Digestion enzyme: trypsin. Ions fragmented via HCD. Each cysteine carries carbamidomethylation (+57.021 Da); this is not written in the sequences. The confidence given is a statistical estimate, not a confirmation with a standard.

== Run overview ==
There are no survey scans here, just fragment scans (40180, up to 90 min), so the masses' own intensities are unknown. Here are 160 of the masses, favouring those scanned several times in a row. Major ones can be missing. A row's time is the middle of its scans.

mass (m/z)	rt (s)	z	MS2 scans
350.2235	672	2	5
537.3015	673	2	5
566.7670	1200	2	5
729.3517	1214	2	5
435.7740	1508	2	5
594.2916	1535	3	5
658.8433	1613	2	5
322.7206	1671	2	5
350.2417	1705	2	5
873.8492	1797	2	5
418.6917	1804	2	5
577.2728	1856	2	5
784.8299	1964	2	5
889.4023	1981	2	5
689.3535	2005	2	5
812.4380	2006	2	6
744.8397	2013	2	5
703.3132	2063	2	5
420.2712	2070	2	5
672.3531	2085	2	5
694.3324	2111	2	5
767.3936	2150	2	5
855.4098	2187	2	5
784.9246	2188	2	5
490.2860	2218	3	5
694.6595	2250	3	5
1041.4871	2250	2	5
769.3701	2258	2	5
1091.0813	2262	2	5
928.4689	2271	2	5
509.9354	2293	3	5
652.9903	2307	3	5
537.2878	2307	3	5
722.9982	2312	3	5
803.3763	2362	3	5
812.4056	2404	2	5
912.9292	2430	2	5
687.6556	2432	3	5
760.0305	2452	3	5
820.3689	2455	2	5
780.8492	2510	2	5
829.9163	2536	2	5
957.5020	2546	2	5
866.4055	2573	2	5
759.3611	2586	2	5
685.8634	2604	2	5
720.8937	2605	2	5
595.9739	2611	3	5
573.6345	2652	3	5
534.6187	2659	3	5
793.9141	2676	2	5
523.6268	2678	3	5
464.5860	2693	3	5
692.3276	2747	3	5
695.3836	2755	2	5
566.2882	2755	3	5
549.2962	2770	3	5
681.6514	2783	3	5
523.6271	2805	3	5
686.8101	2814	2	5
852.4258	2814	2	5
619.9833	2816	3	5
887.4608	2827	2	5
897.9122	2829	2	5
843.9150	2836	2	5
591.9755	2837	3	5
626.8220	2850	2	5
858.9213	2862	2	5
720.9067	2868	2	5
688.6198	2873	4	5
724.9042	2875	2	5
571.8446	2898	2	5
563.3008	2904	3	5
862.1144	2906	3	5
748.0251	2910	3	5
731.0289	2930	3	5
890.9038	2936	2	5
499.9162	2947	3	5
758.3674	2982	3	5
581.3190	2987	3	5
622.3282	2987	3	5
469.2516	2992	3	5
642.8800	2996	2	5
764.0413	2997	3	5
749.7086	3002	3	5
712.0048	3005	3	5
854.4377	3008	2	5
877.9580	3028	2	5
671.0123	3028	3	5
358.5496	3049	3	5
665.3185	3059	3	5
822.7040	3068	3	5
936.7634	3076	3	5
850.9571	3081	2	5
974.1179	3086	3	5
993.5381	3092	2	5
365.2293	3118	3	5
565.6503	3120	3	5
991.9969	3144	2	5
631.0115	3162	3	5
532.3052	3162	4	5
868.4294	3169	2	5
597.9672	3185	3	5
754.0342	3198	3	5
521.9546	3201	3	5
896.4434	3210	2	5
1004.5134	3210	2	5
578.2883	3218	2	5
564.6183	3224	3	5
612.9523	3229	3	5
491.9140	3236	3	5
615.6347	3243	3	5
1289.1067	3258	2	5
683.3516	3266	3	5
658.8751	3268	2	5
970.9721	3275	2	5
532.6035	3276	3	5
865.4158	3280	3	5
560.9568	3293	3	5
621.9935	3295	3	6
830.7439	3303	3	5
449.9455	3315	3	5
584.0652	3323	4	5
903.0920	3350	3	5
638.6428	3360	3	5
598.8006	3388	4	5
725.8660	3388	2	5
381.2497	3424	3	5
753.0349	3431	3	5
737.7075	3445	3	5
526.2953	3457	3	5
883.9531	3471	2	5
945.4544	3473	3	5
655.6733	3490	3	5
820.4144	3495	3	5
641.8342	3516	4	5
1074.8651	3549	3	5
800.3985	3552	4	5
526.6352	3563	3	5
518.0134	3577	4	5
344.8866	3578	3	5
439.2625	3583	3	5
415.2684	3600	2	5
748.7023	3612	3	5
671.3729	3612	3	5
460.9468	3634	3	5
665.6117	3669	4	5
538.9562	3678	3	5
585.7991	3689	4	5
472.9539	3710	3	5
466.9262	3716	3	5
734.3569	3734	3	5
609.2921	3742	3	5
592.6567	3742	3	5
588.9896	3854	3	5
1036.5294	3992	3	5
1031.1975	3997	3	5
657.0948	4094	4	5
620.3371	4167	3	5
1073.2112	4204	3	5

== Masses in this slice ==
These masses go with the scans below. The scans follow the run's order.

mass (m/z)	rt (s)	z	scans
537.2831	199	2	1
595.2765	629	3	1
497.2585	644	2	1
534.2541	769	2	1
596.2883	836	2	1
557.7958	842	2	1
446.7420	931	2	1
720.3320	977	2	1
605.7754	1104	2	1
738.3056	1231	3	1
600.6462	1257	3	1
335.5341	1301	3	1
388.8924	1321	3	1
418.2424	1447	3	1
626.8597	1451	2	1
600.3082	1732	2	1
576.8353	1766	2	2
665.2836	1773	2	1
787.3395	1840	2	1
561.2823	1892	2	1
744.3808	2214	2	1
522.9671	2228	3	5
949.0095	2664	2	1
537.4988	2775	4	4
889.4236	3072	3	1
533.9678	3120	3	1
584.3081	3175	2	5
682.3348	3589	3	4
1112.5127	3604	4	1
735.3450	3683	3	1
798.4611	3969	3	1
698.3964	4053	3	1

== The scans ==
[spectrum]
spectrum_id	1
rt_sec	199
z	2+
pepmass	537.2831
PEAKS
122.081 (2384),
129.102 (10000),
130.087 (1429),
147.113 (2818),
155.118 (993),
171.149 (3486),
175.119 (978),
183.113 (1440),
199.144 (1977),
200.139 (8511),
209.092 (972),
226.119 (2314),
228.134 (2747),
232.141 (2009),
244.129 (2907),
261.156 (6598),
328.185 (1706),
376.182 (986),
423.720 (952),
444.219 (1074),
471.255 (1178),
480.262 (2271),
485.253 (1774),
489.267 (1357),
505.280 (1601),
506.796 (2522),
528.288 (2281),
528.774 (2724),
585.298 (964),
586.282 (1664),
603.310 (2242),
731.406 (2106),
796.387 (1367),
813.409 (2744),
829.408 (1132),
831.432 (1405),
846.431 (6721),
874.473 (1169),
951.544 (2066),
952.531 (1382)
Explained peaks:
m/z 147.113: y1+
m/z 261.156: y2+
m/z 376.182: y3+
m/z 489.267: y4+
m/z 603.310: y5+
m/z 731.406: y6+
m/z 846.431: y7+
m/z 423.720: y7++
m/z 480.262: y8++
m/z 228.134: b2+
m/z 471.255: b4+
m/z 585.298: b5+
m/z 813.409: b7+
m/z 129.102: y1-H2O+
m/z 130.087: y1-NH3+
m/z 244.129: y2-NH3+
m/z 586.282: y5-NH3+
m/z 829.408: y7-NH3+
m/z 796.387: b7-NH3+
m/z 200.139: a2+
m/z 528.774: precursor-NH3++
Call: NLDKNIDNK
Estimated confidence: 99%
Alternative assignments: nothing close

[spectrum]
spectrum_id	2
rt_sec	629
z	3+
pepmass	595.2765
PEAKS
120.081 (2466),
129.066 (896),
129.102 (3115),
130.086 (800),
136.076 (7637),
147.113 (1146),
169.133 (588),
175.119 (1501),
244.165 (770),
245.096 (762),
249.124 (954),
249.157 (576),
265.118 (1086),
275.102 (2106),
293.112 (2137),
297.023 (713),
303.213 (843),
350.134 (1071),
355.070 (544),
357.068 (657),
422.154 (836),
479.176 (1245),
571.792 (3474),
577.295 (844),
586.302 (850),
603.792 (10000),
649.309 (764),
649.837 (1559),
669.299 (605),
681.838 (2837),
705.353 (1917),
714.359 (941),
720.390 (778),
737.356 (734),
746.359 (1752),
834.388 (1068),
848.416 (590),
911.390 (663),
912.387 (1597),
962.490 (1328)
Explained peaks:
m/z 175.119: y1+
m/z 303.213: y2+
m/z 705.353: y6+
m/z 834.388: y7+
m/z 962.490: y8+
m/z 603.792: y10++
m/z 681.838: y12++
m/z 746.359: y13++
m/z 293.112: b2+
m/z 422.154: b3+
m/z 479.176: b4+
m/z 571.792: y10-CH4SO++
m/z 649.837: y12-CH4SO++
m/z 714.359: y13-CH4SO++
m/z 737.356: y13-H2O++
m/z 275.102: b2-H2O+
m/z 265.118: a2+
m/z 245.096: internal PM(ox)
m/z 350.134: internal YEG
m/z 136.076: imm. Y
Call: (ac)-SYEGVPM(ox)KESGEEKR
Estimated confidence: 99%
Alternative assignments: nothing close

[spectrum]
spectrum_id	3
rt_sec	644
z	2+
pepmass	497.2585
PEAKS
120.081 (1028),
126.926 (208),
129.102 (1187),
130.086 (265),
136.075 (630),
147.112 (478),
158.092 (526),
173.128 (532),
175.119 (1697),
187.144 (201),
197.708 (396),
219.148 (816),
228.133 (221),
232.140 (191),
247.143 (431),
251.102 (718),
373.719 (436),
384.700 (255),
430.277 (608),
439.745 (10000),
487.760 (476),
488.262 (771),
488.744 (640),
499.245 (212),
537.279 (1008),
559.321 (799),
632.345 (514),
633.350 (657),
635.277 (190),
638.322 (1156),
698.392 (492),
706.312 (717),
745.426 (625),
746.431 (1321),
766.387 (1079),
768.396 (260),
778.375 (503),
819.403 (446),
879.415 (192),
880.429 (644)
Explained peaks:
m/z 175.119: y1+
m/z 232.140: y2+
m/z 537.279: y5+
m/z 638.322: y6+
m/z 766.387: y7+
m/z 880.429: y8+
m/z 228.133: b2+
m/z 819.403: b8+
m/z 158.092: y1-NH3+
m/z 488.262: precursor-H2O++
m/z 488.744: precursor-NH3++
m/z 120.081: imm. F
Call: INQTGTFGR
Estimated confidence: 90%
Alternative assignments: nothing close

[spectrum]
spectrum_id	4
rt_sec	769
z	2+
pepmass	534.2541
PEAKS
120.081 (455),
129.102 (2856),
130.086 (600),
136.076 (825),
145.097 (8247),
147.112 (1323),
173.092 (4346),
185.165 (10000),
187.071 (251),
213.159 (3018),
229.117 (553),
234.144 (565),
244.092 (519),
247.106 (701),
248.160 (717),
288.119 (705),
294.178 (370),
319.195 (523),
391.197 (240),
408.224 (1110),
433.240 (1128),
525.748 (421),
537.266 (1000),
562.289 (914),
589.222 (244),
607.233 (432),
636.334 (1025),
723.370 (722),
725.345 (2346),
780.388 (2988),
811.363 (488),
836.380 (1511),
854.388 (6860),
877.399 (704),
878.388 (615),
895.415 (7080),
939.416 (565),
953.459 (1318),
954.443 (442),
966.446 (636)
Explained peaks:
m/z 147.112: y1+
m/z 294.178: y2+
m/z 408.224: y3+
m/z 537.266: y4+
m/z 636.334: y5+
m/z 723.370: y6+
m/z 780.388: y7+
m/z 895.415: y8+
m/z 966.446: y9+
m/z 173.092: b2+
m/z 288.119: b3+
m/z 129.102: y1-H2O+
m/z 130.086: y1-NH3+
m/z 391.197: y3-NH3+
m/z 877.399: y8-H2O+
m/z 878.388: y8-NH3+
m/z 145.097: a2+
m/z 187.071: internal AD
m/z 229.117: internal VE
m/z 244.092: internal EN
m/z 120.081: imm. F
Call: TADGSVENFK
Estimated confidence: 99%
Alternative assignments: nothing close

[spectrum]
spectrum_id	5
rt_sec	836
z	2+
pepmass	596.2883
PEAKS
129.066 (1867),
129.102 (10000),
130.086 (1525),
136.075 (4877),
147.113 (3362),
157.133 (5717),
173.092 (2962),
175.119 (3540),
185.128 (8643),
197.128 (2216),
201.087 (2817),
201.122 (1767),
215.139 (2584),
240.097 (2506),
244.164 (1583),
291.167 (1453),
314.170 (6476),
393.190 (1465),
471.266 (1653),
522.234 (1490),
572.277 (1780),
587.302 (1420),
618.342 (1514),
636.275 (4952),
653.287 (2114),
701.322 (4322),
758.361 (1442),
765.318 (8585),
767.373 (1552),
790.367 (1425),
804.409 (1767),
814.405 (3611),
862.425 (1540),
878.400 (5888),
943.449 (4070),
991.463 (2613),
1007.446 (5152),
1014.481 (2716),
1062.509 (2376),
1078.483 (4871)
Explained peaks:
m/z 175.119: y1+
m/z 393.190: y3+
m/z 522.234: y4+
m/z 636.275: y5+
m/z 765.318: y6+
m/z 878.400: y7+
m/z 1007.446: y8+
m/z 1078.483: y9+
m/z 185.128: b2+
m/z 314.170: b3+
m/z 572.277: y5-CH4SO+
m/z 701.322: y6-CH4SO+
m/z 814.405: y7-CH4SO+
m/z 943.449: y8-CH4SO+
m/z 1014.481: y9-CH4SO+
m/z 157.133: a2+
m/z 173.092: internal AE-CO
m/z 201.087: internal AE
Call: IAEIENEM(ox)AR
Estimated confidence: 99%
Alternative assignments: nothing close

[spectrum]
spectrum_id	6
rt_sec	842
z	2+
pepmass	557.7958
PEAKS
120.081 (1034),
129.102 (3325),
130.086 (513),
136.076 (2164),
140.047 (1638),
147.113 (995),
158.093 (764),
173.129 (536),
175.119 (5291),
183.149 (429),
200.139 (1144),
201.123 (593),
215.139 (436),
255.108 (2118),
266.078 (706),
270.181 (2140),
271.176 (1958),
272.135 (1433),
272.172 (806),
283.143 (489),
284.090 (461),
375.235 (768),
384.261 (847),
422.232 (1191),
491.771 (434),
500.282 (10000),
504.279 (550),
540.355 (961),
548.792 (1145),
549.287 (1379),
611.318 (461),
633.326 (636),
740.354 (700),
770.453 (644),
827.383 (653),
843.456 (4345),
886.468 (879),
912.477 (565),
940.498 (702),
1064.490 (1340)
Explained peaks:
m/z 175.119: y1+
m/z 375.235: y3+
m/z 504.279: y4+
m/z 633.326: y5+
m/z 843.456: y7+
m/z 422.232: y7++
m/z 500.282: y8++
m/z 272.135: b2+
m/z 611.318: b5+
m/z 740.354: b6+
m/z 827.383: b7+
m/z 158.093: y1-NH3+
m/z 271.176: y2-NH3+
m/z 491.771: y8-NH3++
m/z 255.108: b2-NH3+
m/z 548.792: precursor-H2O++
m/z 549.287: precursor-NH3++
m/z 173.129: internal SL-CO
m/z 201.123: internal SL
Call: DRPIEESLR
Estimated confidence: 99%
Alternative assignments: nothing close

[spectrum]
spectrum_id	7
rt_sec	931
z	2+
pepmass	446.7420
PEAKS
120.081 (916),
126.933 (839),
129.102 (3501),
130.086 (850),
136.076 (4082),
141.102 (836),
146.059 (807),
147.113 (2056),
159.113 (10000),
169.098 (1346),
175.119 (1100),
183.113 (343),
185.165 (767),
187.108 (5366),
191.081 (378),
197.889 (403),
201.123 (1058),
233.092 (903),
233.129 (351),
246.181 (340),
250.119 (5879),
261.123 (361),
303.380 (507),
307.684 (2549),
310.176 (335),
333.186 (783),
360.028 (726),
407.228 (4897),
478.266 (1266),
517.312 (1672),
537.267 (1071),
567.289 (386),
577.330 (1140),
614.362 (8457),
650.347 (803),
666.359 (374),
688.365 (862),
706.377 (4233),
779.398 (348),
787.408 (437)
Explained peaks:
m/z 147.113: y1+
m/z 310.176: y2+
m/z 407.228: y3+
m/z 478.266: y4+
m/z 577.330: y5+
m/z 706.377: y6+
m/z 187.108: b2+
m/z 129.102: y1-H2O+
m/z 130.086: y1-NH3+
m/z 688.365: y6-H2O+
m/z 169.098: b2-H2O+
m/z 159.113: a2+
m/z 233.129: internal PY-CO
m/z 261.123: internal PY
m/z 136.076: imm. Y
Call: SVEVAPYK
Estimated confidence: 99%
Alternative assignments: nothing close

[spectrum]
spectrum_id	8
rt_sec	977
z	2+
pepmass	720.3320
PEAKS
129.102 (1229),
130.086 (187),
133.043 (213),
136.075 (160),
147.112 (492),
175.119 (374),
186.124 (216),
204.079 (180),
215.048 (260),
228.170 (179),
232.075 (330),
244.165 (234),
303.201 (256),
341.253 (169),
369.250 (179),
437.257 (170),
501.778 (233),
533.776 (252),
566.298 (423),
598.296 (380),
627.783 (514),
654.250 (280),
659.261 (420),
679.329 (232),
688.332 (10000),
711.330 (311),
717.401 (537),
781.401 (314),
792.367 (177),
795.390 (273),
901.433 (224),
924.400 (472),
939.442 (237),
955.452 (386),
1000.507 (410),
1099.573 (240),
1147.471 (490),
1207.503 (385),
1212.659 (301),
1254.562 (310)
Explained peaks:
m/z 175.119: y1+
m/z 781.401: y7+
m/z 533.776: y9++
m/z 598.296: y10++
m/z 659.261: b5+
m/z 924.400: b8+
m/z 717.401: y7-CH4SO+
m/z 501.778: y9-CH4SO++
m/z 566.298: y10-CH4SO++
m/z 688.332: precursor-CH4SO++
m/z 711.330: precursor-H2O++
Call: (ac)-SDEERPPAPPM(ox)R
Estimated confidence: 70%
Alternative assignments: something else, probability 30%

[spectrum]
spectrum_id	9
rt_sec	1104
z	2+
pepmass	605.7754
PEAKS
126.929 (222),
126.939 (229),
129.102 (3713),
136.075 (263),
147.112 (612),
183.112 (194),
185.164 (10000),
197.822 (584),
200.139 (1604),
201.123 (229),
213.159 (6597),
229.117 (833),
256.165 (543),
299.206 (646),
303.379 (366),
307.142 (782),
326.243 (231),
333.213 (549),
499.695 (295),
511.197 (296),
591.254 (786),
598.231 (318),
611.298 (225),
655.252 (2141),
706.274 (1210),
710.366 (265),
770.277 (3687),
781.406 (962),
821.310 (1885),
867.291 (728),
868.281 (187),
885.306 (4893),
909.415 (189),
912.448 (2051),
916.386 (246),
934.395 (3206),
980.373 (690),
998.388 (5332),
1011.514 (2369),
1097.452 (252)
Explained peaks: none
Call: not identified
A peptide near this m/z would explain some peaks: AKVMAVYDSVK (2+, m/z 605.83): y1+ 147.112, b2+ 200.139, b3+ 299.206, y3+ 333.213, y7+ 781.406, y8+ 912.448, y9+ 1011.514

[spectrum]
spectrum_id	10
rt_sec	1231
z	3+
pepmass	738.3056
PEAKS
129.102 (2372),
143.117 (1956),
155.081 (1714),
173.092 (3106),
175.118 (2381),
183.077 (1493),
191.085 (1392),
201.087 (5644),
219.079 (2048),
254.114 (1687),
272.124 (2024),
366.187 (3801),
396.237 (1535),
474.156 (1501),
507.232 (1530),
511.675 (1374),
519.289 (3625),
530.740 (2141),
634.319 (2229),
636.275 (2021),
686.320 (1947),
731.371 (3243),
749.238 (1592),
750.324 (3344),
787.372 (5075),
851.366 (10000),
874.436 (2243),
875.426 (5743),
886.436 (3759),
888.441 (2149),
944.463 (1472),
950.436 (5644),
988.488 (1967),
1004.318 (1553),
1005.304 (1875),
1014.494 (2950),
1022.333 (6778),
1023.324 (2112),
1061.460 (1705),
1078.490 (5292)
Explained peaks:
m/z 175.118: y1+
m/z 507.232: y4+
m/z 636.275: y5+
m/z 750.324: y6+
m/z 851.366: y7+
m/z 950.436: y8+
m/z 1078.490: y9+
m/z 219.079: b2+
m/z 749.238: b7+
m/z 1022.333: b10+
m/z 686.320: y6-CH4SO+
m/z 787.372: y7-CH4SO+
m/z 886.436: y8-CH4SO+
m/z 1014.494: y9-CH4SO+
m/z 1061.460: y9-NH3+
m/z 530.740: y9-H2O++
m/z 155.081: b2-CH4SO+
m/z 1004.318: b10-H2O+
m/z 1005.304: b10-NH3+
m/z 191.085: a2+
Call: M(ox)ANADDDSEGIQVTNEM(ox)ANR
Estimated confidence: 99%
Alternative assignments: nothing close

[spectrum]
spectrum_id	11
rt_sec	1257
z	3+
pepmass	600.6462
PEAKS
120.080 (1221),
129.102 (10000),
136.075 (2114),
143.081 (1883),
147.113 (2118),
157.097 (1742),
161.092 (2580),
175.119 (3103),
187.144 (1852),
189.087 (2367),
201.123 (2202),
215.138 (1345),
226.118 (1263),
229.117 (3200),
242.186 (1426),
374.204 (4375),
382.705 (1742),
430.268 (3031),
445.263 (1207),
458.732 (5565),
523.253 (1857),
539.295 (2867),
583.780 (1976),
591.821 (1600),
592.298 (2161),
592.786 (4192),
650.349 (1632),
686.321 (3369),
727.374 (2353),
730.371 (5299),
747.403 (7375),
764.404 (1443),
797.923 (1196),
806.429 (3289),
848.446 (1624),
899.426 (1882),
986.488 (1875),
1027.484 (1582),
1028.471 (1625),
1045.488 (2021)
Explained peaks:
m/z 147.113: y1+
m/z 430.268: y4+
m/z 650.349: y6+
m/z 747.403: y7+
m/z 374.204: y7++
m/z 848.446: y8+
m/z 806.429: y15++
m/z 189.087: b2+
m/z 727.374: b7+
m/z 129.102: y1-H2O+
m/z 730.371: y7-NH3+
m/z 797.923: y15-NH3++
m/z 161.092: a2+
m/z 539.295: internal PIRGD
m/z 136.075: imm. Y
Call: STPIRGDPQTPGYPSVK
Estimated confidence: 90%
Alternative assignments: nothing close

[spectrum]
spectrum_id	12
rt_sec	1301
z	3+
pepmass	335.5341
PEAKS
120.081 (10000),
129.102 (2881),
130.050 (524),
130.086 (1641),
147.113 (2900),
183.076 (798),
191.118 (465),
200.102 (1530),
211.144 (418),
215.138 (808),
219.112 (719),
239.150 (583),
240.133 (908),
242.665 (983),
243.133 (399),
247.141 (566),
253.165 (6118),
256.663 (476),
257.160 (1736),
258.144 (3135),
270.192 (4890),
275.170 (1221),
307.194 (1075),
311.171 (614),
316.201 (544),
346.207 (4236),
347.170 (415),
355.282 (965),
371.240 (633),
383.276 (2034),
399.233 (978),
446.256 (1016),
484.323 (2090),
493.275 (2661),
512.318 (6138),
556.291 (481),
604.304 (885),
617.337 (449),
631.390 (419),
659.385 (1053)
Explained peaks:
m/z 147.113: y1+
m/z 275.170: y2+
m/z 346.207: y3+
m/z 493.275: y4+
m/z 247.141: y4++
m/z 446.256: y7++
m/z 270.192: b2+
m/z 383.276: b3+
m/z 512.318: b4+
m/z 256.663: b4++
m/z 659.385: b5+
m/z 129.102: y1-H2O+
m/z 130.086: y1-NH3+
m/z 257.160: y2-H2O+
m/z 258.144: y2-NH3+
m/z 604.304: y5-H2O+
m/z 253.165: b2-NH3+
m/z 355.282: a3+
m/z 484.323: a4+
m/z 631.390: a5+
m/z 191.118: internal FA-CO
m/z 200.102: internal AQ
m/z 215.138: internal LE-CO
m/z 219.112: internal FA
m/z 243.133: internal LE
m/z 347.170: internal FAQ
m/z 399.233: internal RLE
m/z 120.081: imm. F
Call: LRLEFAQK
Estimated confidence: 99%
Alternative assignments: nothing close

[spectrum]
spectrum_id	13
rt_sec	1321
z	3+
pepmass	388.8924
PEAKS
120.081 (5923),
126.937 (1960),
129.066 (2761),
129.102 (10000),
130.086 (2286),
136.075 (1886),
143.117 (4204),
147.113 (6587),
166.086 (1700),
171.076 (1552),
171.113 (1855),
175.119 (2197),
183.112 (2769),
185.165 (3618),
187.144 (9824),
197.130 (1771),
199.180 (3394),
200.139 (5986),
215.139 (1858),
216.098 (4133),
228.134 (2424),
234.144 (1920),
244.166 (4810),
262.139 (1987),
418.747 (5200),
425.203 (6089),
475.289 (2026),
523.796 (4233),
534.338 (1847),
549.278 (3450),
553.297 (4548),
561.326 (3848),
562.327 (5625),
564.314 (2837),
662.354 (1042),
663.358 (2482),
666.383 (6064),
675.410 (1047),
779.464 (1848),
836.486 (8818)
Explained peaks:
m/z 147.113: y1+
m/z 262.139: y2+
m/z 425.203: y3+
m/z 553.297: y4+
m/z 666.383: y5+
m/z 779.464: y6+
m/z 836.486: y7+
m/z 418.747: y7++
m/z 475.289: y8++
m/z 216.098: b2+
m/z 129.102: y1-H2O+
m/z 130.086: y1-NH3+
m/z 523.796: y9-NH3++
m/z 136.075: imm. Y
Call: TNIGIIKYDK
Estimated confidence: 99%
Alternative assignments: nothing close

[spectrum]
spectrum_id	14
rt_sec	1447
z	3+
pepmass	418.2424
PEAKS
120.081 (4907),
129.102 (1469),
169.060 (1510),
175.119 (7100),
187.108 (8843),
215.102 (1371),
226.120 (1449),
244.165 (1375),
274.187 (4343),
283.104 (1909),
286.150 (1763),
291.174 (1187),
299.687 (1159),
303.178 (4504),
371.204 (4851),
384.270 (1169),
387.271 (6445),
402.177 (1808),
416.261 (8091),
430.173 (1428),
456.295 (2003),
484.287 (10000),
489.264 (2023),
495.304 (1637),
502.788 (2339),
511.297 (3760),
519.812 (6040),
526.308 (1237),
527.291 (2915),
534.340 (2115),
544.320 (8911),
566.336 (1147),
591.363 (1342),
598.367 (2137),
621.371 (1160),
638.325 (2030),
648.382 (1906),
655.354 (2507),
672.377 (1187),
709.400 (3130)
Explained peaks:
m/z 175.119: y1+
m/z 303.178: y2+
m/z 416.261: y3+
m/z 544.320: y4+
m/z 672.377: y5+
m/z 519.812: y8++
m/z 215.102: b2+
m/z 371.204: b3+
m/z 484.287: b4+
m/z 291.174: b5++
m/z 709.400: b6+
m/z 286.150: y2-NH3+
m/z 526.308: y4-H2O+
m/z 527.291: y4-NH3+
m/z 655.354: y5-NH3+
m/z 511.297: y8-NH3++
m/z 187.108: a2+
m/z 456.295: a4+
m/z 226.120: internal PQ
m/z 495.304: internal RLPQ
Call: DVRLPQQLQR
Estimated confidence: 99%
Alternative assignments: nothing close

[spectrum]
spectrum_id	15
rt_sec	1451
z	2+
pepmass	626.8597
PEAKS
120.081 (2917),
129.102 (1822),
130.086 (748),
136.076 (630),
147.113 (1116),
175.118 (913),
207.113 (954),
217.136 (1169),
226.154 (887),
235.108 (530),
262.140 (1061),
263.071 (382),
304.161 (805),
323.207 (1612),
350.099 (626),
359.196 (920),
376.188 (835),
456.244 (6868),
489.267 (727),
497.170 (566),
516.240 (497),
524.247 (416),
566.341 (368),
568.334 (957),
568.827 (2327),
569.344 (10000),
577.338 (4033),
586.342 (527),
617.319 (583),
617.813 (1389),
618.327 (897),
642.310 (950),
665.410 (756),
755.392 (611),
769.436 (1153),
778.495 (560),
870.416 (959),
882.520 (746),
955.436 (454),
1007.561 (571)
Explained peaks:
m/z 175.118: y1+
m/z 769.436: y6+
m/z 882.520: y7+
m/z 569.344: y9++
Call: DVRLPQQLQR
Estimated confidence: 90%
Alternative assignments: nothing close

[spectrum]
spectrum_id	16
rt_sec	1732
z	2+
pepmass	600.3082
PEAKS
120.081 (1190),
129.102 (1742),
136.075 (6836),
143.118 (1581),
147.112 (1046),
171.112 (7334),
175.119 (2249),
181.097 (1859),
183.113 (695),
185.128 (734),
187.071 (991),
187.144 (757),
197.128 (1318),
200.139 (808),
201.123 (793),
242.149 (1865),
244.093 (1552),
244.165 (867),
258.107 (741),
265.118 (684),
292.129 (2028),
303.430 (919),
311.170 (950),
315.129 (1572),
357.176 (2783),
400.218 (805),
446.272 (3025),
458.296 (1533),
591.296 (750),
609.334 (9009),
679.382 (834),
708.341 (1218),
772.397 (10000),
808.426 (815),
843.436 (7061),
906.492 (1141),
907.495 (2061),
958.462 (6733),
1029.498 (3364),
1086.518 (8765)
Explained peaks:
m/z 175.119: y1+
m/z 446.272: y4+
m/z 609.334: y5+
m/z 772.397: y6+
m/z 843.436: y7+
m/z 958.462: y8+
m/z 1029.498: y9+
m/z 1086.518: y10+
m/z 171.112: b2+
m/z 242.149: b3+
m/z 357.176: b4+
m/z 143.118: a2+
m/z 591.296: precursor-H2O++
m/z 187.071: internal AD
m/z 244.093: internal GAD
m/z 258.107: internal ADA
m/z 265.118: internal YT
m/z 315.129: internal GADA
m/z 136.075: imm. Y
Call: LGADAYYTAVR
Estimated confidence: 99%
Alternative assignments: nothing close

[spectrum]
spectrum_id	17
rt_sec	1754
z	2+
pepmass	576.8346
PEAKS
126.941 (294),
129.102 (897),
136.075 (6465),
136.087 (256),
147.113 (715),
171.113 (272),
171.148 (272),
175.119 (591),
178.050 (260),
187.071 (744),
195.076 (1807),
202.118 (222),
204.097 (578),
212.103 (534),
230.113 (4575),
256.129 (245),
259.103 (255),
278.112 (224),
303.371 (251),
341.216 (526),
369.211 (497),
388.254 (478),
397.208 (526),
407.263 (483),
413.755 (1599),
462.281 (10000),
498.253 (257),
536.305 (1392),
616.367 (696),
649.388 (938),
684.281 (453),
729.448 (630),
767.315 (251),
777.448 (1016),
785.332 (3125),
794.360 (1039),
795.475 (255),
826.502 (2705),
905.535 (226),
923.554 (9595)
Explained peaks:
m/z 147.113: y1+
m/z 388.254: y3+
m/z 616.367: y5+
m/z 729.448: y6+
m/z 826.502: y7+
m/z 413.755: y7++
m/z 923.554: y8+
m/z 462.281: y8++
m/z 230.113: b2+
m/z 129.102: y1-H2O+
m/z 212.103: b2-H2O+
m/z 202.118: a2+
m/z 407.263: internal PPLV
m/z 536.305: internal PPLVE
m/z 649.388: internal PPLVEL
Call: TQPPLVELQK
Estimated confidence: 99%
Alternative assignments: nothing close

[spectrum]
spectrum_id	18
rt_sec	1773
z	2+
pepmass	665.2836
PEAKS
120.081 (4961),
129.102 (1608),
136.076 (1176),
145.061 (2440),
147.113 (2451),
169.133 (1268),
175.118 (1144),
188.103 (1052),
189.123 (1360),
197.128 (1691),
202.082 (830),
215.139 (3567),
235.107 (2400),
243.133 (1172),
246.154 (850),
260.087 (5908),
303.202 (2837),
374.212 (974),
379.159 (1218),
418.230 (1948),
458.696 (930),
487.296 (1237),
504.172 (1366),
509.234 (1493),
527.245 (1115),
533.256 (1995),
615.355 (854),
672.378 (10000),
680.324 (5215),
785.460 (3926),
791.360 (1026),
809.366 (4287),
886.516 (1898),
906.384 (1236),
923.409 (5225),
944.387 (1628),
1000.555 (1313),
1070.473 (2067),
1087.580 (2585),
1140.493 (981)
Explained peaks:
m/z 147.113: y1+
m/z 303.202: y3+
m/z 418.230: y4+
m/z 533.256: y5+
m/z 680.324: y6+
m/z 809.366: y7+
m/z 923.409: y8+
m/z 1070.473: y9+
m/z 145.061: b2+
m/z 260.087: b3+
m/z 129.102: y1-H2O+
m/z 791.360: y7-H2O+
m/z 906.384: y8-NH3+
m/z 504.172: b5-NH3+
m/z 120.081: imm. F
Call: SGDFNEFDDGVK
Estimated confidence: 99%
Alternative assignments: nothing close

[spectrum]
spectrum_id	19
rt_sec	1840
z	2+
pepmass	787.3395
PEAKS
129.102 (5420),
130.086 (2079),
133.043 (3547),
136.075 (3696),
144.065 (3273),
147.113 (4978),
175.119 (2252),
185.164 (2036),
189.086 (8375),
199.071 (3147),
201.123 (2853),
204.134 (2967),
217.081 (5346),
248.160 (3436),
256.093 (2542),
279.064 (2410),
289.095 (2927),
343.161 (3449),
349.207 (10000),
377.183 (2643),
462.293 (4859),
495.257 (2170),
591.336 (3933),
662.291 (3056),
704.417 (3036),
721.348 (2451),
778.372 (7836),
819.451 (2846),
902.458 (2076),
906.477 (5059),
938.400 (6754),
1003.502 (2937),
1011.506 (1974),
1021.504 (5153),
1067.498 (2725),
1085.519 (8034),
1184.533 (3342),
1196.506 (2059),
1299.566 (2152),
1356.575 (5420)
Explained peaks:
m/z 147.113: y1+
m/z 204.134: y2+
m/z 495.257: y5+
m/z 721.348: y7+
m/z 778.372: y8+
m/z 938.400: y9+
m/z 201.123: b2+
m/z 129.102: y1-H2O+
m/z 130.086: y1-NH3+
m/z 1196.506: y11-NH3+
m/z 133.043: imm. C(cam)
Call: LSCQFCGPESGFGK
Estimated confidence: 99%
Alternative assignments: nothing close

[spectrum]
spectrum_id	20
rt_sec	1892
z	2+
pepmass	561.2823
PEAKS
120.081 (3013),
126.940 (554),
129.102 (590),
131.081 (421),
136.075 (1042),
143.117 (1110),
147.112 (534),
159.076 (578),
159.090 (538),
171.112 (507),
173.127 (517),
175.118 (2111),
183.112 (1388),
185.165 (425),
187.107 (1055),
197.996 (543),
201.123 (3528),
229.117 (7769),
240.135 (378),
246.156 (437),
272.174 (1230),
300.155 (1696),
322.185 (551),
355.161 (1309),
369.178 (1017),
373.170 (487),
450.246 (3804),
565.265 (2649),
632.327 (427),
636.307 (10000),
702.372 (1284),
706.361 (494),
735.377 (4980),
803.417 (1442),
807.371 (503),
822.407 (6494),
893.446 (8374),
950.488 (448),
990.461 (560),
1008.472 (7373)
Explained peaks:
m/z 175.118: y1+
m/z 322.185: y2+
m/z 450.246: y3+
m/z 565.265: y4+
m/z 636.307: y5+
m/z 735.377: y6+
m/z 822.407: y7+
m/z 893.446: y8+
m/z 1008.472: y9+
m/z 229.117: b2+
m/z 300.155: b3+
m/z 990.461: y9-H2O+
m/z 369.178: b4-H2O+
m/z 201.123: a2+
m/z 131.081: internal AS-CO
m/z 143.117: internal VA-CO
m/z 159.076: internal AS
m/z 171.112: internal VA
m/z 187.107: internal SV
m/z 373.170: internal DASV
m/z 120.081: imm. F
Call: IDASVADQFR
Estimated confidence: 99%
Alternative assignments: nothing close

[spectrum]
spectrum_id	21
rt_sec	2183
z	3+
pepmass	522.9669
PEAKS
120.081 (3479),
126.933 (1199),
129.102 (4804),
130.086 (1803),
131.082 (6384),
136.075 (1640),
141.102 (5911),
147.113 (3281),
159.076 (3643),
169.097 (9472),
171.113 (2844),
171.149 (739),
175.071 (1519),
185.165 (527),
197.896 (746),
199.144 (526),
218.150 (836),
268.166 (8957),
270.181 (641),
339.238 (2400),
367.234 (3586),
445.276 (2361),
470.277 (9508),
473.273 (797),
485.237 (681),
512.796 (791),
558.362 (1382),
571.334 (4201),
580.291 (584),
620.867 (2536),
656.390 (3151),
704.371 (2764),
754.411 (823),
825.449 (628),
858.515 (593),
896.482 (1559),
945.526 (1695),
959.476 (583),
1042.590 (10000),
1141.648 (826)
Explained peaks: none
Call: no confident match

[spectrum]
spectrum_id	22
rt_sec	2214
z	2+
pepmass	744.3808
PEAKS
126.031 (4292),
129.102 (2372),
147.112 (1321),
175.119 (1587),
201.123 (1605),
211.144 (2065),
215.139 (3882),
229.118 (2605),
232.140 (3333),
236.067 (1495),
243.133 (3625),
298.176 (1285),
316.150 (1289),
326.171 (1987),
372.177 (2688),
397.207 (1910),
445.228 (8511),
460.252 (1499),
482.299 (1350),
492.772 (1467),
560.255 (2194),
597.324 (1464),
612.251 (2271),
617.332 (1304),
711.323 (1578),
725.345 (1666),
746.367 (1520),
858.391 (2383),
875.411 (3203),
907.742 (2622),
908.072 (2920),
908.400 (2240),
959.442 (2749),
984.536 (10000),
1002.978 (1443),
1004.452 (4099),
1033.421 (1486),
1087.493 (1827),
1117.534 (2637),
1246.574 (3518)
Explained peaks:
m/z 147.112: y1+
m/z 984.536: y9+
m/z 492.772: y9++
m/z 229.118: b2+
m/z 316.150: b3+
m/z 129.102: y1-H2O+
m/z 201.123: a2+
Call: IDSSTPGVNELDLK
Estimated confidence: 90%
Alternative assignments: nothing close

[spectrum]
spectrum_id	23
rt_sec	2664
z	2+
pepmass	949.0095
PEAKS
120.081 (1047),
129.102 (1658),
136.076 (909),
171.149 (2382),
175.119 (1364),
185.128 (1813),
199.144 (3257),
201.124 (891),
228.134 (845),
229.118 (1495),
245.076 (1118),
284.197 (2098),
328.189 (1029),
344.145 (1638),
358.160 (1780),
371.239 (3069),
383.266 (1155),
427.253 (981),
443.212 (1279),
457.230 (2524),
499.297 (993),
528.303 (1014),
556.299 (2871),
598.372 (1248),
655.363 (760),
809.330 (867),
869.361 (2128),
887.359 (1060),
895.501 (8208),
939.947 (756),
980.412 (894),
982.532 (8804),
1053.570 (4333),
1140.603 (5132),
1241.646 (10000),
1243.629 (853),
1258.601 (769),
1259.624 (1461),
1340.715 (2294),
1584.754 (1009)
Explained peaks:
m/z 175.119: y1+
m/z 371.239: y3+
m/z 499.297: y4+
m/z 598.372: y5+
m/z 895.501: y8+
m/z 982.532: y9+
m/z 1053.570: y10+
m/z 1140.603: y11+
m/z 1241.646: y12+
m/z 1340.715: y13+
m/z 199.144: b2+
m/z 427.253: b4+
m/z 556.299: b5+
m/z 655.363: b6+
m/z 171.149: a2+
m/z 528.303: a5+
m/z 201.124: internal VT
m/z 228.134: internal VQ
m/z 229.118: internal LD
m/z 245.076: internal DE
m/z 328.189: internal VLD
m/z 344.145: internal DEV
m/z 358.160: internal LDE
m/z 457.230: internal VLDE
Call: VVLDEVTSASPAEVQPVR at M+1
Estimated confidence: 99%
Alternative assignments: nothing close

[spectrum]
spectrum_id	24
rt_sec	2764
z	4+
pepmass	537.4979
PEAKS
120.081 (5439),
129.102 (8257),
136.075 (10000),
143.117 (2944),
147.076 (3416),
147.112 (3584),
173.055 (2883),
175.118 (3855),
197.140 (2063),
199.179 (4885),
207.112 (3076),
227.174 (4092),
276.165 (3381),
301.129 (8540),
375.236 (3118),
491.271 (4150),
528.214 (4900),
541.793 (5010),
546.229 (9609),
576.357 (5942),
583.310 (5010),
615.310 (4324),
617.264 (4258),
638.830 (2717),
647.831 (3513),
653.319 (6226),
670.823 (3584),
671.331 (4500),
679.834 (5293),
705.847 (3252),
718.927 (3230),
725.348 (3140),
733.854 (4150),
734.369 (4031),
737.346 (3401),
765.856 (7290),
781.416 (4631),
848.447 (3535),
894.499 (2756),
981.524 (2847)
Explained peaks:
m/z 175.118: y1+
m/z 276.165: y2+
m/z 375.236: y3+
m/z 653.319: y5+
m/z 781.416: y6+
m/z 894.499: y7+
m/z 981.524: y8+
m/z 491.271: y8++
m/z 541.793: y9++
m/z 615.310: y10++
m/z 679.834: y11++
m/z 737.346: y12++
m/z 765.856: y13++
m/z 301.129: b2+
m/z 546.229: b5+
m/z 617.264: b6+
m/z 583.310: y10-CH4SO++
m/z 647.831: y11-CH4SO++
m/z 670.823: y11-H2O++
m/z 733.854: y13-CH4SO++
m/z 528.214: b5-H2O+
m/z 173.055: internal GD
m/z 136.075: imm. Y
m/z 671.331: y11-H2O++ 13C
Call: YHSSAAGDEM(ox)TSLKDYVTR
Estimated confidence: 99%
Alternative assignments: nothing close

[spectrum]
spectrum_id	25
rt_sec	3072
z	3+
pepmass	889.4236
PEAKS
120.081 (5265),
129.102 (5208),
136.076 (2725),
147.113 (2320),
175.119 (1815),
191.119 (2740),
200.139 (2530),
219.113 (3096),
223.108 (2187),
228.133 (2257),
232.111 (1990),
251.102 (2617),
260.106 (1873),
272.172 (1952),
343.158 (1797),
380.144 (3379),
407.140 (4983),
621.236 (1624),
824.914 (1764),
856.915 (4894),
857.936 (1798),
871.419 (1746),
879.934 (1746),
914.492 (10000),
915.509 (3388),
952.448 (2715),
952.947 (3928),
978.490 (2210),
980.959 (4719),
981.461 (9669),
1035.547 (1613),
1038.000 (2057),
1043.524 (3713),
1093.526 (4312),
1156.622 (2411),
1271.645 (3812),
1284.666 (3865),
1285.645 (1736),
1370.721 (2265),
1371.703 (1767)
Explained peaks:
m/z 147.113: y1+
m/z 978.490: y8+
m/z 1093.526: y9+
m/z 952.448: y17++
m/z 980.959: y18++
m/z 219.113: b2+
m/z 129.102: y1-H2O+
m/z 191.119: a2+
m/z 120.081: imm. F
m/z 952.947: y17++ 13C
m/z 981.461: y18++ 13C
Call: FAEENLGPTCGPANLDLCSDEVKK at M+2
Estimated confidence: 80%
Alternative assignments: something else, probability 20%

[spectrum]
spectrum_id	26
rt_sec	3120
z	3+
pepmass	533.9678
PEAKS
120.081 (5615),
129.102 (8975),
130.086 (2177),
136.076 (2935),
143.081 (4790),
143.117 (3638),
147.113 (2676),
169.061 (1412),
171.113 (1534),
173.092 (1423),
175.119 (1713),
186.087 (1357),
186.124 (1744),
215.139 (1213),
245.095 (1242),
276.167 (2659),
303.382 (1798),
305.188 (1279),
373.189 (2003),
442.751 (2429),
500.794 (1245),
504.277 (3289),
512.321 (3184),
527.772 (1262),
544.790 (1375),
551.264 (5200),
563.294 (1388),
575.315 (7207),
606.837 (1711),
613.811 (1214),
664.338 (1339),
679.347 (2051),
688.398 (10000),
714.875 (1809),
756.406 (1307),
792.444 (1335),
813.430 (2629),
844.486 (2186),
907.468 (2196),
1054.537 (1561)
Explained peaks:
m/z 175.119: y1+
m/z 276.167: y2+
m/z 504.277: y4+
m/z 575.315: y5+
m/z 688.398: y6+
m/z 844.486: y8+
m/z 544.790: y10++
m/z 186.124: b2+
m/z 512.321: b6+
m/z 305.188: b7++
m/z 756.406: b8+
m/z 813.430: b9+
Call: GKLGGVPM(ox)GVIAVETR
Estimated confidence: 99%
Alternative assignments: nothing close

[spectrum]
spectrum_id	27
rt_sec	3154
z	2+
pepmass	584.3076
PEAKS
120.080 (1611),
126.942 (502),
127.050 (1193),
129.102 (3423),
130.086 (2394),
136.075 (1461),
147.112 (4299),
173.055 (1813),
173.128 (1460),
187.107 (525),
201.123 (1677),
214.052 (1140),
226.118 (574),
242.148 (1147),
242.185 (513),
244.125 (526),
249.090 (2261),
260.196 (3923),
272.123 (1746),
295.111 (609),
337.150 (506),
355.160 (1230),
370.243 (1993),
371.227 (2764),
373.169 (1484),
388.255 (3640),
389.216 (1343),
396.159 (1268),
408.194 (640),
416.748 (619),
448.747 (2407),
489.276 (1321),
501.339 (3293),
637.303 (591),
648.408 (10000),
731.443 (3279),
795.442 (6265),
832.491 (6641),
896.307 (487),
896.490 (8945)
Explained peaks:
m/z 147.112: y1+
m/z 260.196: y2+
m/z 388.255: y3+
m/z 501.339: y4+
m/z 648.408: y5+
m/z 795.442: y6+
m/z 896.490: y7+
m/z 448.747: y7++
m/z 173.055: b2+
m/z 272.123: b3+
m/z 373.169: b4+
m/z 129.102: y1-H2O+
m/z 130.086: y1-NH3+
m/z 242.185: y2-H2O+
m/z 370.243: y3-H2O+
m/z 371.227: y3-NH3+
m/z 731.443: y6-CH4SO+
m/z 832.491: y7-CH4SO+
m/z 416.748: y7-CH4SO++
m/z 489.276: y8-H2O++
m/z 355.160: b4-H2O+
m/z 244.125: a3+
m/z 173.128: internal VT-CO
m/z 201.123: internal VT
m/z 242.148: internal LQ
m/z 249.090: internal TM(ox)
m/z 295.111: internal M(ox)F
m/z 389.216: internal FLQ
m/z 396.159: internal TM(ox)F
m/z 408.194: internal M(ox)FL
m/z 120.080: imm. F
Call: GDVTM(ox)FLQLK
Estimated confidence: 99%
Alternative assignments: nothing close

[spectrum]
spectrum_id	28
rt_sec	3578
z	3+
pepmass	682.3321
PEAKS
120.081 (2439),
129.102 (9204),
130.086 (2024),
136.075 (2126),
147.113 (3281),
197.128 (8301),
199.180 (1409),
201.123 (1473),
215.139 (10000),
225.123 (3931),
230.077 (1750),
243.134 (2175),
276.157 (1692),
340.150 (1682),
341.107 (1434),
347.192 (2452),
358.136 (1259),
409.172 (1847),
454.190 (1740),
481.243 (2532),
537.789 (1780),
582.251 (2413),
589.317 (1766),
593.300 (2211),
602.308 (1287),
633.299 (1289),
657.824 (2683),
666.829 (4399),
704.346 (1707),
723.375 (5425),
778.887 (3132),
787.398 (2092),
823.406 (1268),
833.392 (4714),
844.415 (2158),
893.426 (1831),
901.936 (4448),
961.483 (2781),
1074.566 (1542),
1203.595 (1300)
Explained peaks:
m/z 147.113: y1+
m/z 276.157: y2+
m/z 347.192: y3+
m/z 589.317: y5+
m/z 704.346: y6+
m/z 833.392: y7+
m/z 961.483: y8+
m/z 481.243: y8++
m/z 1074.566: y9+
m/z 537.789: y9++
m/z 1203.595: y10+
m/z 602.308: y10++
m/z 666.829: y11++
m/z 723.375: y12++
m/z 787.398: y13++
m/z 844.415: y14++
m/z 901.936: y15++
m/z 243.134: b2+
m/z 129.102: y1-H2O+
m/z 130.086: y1-NH3+
m/z 593.300: y10-H2O++
m/z 657.824: y11-H2O++
m/z 778.887: y13-NH3++
m/z 893.426: y15-NH3++
m/z 225.123: b2-H2O+
m/z 340.150: b3-H2O+
m/z 454.190: b4-H2O+
m/z 582.251: b5-H2O+
m/z 215.139: a2+
m/z 230.077: internal DN
m/z 358.136: internal DNQ
Call: ELDNQLEELKEDLEAEK
Estimated confidence: 90%
Alternative assignments: nothing close

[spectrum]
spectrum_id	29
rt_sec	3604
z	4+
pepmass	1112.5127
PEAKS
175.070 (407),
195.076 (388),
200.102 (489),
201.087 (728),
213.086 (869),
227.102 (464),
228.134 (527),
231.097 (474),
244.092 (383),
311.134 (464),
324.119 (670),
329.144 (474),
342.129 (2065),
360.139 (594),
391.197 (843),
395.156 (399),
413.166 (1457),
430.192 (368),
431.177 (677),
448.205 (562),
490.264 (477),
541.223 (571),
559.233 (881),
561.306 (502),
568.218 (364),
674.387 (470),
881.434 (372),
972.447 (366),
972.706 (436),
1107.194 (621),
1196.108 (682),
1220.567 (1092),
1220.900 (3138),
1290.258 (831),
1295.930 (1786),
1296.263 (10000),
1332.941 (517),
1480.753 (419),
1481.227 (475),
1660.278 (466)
Explained peaks:
m/z 881.434: y8+
m/z 1196.108: y21++
m/z 1481.227: y26++
m/z 1660.278: y30++
m/z 1107.194: y30+++
m/z 1220.900: y33+++
m/z 1296.263: y35+++
m/z 231.097: b2+
m/z 360.139: b3+
m/z 431.177: b4+
m/z 559.233: b5+
m/z 213.086: b2-H2O+
m/z 342.129: b3-H2O+
m/z 413.166: b4-H2O+
m/z 541.223: b5-H2O+
m/z 200.102: internal AQ
m/z 201.087: internal EA
m/z 227.102: internal PE
m/z 228.134: internal LN
m/z 244.092: internal GGE
m/z 311.134: internal EAQ-H2O
m/z 329.144: internal EAQ
m/z 430.192: internal TEAQ
Call: ETEAQPEPEDGGEDGREEVPVIELSDEQ(deam)KEQILNSGEFSK at M+2
Estimated confidence: 25%
Alternative assignments: ETEAQPEPEDGGEDGREEVPVIELSDEQKEQ(deam)ILNSGEFSK at M+2, probability 25%; ETEAQPEPEDGGEDGREEVPVIELSDEQKEQILN(deam)SGEFSK at M+2, probability 5%; something else, probability 45%

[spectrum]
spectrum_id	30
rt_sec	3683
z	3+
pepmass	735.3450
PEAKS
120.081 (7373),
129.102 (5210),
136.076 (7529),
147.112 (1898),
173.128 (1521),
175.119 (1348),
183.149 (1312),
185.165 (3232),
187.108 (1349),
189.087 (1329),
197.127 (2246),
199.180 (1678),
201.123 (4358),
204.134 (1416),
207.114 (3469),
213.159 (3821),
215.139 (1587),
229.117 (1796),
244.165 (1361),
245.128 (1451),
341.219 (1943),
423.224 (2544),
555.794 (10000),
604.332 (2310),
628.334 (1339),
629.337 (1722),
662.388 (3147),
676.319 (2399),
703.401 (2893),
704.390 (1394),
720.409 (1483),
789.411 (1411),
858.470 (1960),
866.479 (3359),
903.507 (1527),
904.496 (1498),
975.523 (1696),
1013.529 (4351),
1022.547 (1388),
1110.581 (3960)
Explained peaks: none
Call: none found

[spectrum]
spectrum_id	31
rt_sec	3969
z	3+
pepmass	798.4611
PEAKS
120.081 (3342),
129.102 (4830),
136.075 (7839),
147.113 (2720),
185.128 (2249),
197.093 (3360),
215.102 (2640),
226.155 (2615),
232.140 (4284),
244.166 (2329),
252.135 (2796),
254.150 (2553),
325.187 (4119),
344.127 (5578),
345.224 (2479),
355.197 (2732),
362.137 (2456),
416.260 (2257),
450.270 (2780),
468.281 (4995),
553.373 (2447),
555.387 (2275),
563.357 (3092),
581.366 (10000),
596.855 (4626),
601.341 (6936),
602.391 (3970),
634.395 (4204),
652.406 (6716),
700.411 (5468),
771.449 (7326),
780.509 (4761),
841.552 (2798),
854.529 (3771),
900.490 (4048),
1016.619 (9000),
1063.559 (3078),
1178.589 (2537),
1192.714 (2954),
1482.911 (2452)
Explained peaks:
m/z 147.113: y1+
m/z 555.387: y5+
m/z 841.552: y8+
m/z 563.357: y11++
m/z 1482.911: y14+
m/z 854.529: y16++
m/z 1016.619: y19++
m/z 215.102: b2+
m/z 362.137: b3+
m/z 129.102: y1-H2O+
m/z 197.093: b2-H2O+
m/z 344.127: b3-H2O+
m/z 325.187: internal PLN
m/z 120.081: imm. F
Call: (ac)-ATM(ox)PLNPKPFLNGLTGKPVIVK
Estimated confidence: 90%
Alternative assignments: nothing close
Another precursor seems to contribute: AIGSIDATGVTSAADYEAVNAAIGR (3+, m/z 798.40): b2+ 185.128, y2+ 232.140, y3+ 345.224, y4+ 416.260, y6+ 601.341, y7+ 700.411, y8+ 771.449, y9+ 900.490, y10+ 1063.559

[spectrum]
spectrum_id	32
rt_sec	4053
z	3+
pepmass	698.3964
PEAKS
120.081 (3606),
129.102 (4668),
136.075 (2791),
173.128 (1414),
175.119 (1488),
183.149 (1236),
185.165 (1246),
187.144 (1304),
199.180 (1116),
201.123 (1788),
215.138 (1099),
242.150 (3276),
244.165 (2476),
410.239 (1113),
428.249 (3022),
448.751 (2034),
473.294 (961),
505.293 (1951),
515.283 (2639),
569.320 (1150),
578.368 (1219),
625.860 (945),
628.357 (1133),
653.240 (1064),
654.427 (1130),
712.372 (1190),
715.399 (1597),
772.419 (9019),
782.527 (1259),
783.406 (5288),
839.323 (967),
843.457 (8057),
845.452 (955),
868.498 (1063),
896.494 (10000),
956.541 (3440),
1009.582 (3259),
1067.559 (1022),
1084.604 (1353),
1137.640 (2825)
Explained peaks:
m/z 244.165: y2+
m/z 428.249: y4+
m/z 515.283: y5+
m/z 628.357: y6+
m/z 715.399: y7+
m/z 772.419: y8+
m/z 843.457: y9+
m/z 956.541: y10+
m/z 1084.604: y11+
m/z 712.372: b6+
m/z 783.406: b7+
m/z 896.494: b8+
m/z 448.751: b8++
m/z 1009.582: b9+
m/z 505.293: b9++
m/z 1137.640: b10+
m/z 569.320: b10++
m/z 625.860: b11++
m/z 129.102: y1-H2O+
m/z 410.239: y4-H2O+
m/z 1067.559: y11-NH3+
m/z 868.498: a8+
m/z 173.128: internal SI-CO
m/z 201.123: internal SI
m/z 242.150: internal LQ
Call: NLRNDVALLQLAGSISPSPK
Estimated confidence: 99%
Alternative assignments: nothing close

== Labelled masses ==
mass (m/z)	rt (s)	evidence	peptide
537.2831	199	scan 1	NLDKNIDNK
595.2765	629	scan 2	(ac)-SYEGVPM(ox)KESGEEKR
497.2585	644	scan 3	INQTGTFGR
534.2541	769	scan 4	TADGSVENFK
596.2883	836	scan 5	IAEIENEM(ox)AR
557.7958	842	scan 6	DRPIEESLR
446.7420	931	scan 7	SVEVAPYK
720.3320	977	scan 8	(ac)-SDEERPPAPPM(ox)R (uncertain)
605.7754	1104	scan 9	unlabelled
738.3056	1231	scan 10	M(ox)ANADDDSEGIQVTNEM(ox)ANR
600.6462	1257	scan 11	STPIRGDPQTPGYPSVK
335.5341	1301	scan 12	LRLEFAQK
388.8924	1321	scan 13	TNIGIIKYDK
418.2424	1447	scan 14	DVRLPQQLQR
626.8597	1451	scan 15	DVRLPQQLQR
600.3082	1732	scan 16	LGADAYYTAVR
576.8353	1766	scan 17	TQPPLVELQK
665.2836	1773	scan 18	SGDFNEFDDGVK
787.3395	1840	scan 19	LSCQFCGPESGFGK
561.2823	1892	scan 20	IDASVADQFR
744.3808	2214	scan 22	IDSSTPGVNELDLK
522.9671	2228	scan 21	unlabelled
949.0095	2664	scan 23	VVLDEVTSASPAEVQPVR at M+1
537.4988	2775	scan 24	YHSSAAGDEM(ox)TSLKDYVTR
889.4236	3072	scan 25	FAEENLGPTCGPANLDLCSDEVKK at M+2 (uncertain)
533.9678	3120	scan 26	GKLGGVPM(ox)GVIAVETR
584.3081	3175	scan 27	GDVTM(ox)FLQLK
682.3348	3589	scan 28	ELDNQLEELKEDLEAEK
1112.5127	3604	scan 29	ETEAQPEPEDGGEDGREEVPVIELSDEQ(deam)KEQILNSGEFSK at M+2 (only a guess)
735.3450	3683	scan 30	unlabelled
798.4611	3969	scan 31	(ac)-ATM(ox)PLNPKPFLNGLTGKPVIVK
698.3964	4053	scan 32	NLRNDVALLQLAGSISPSPK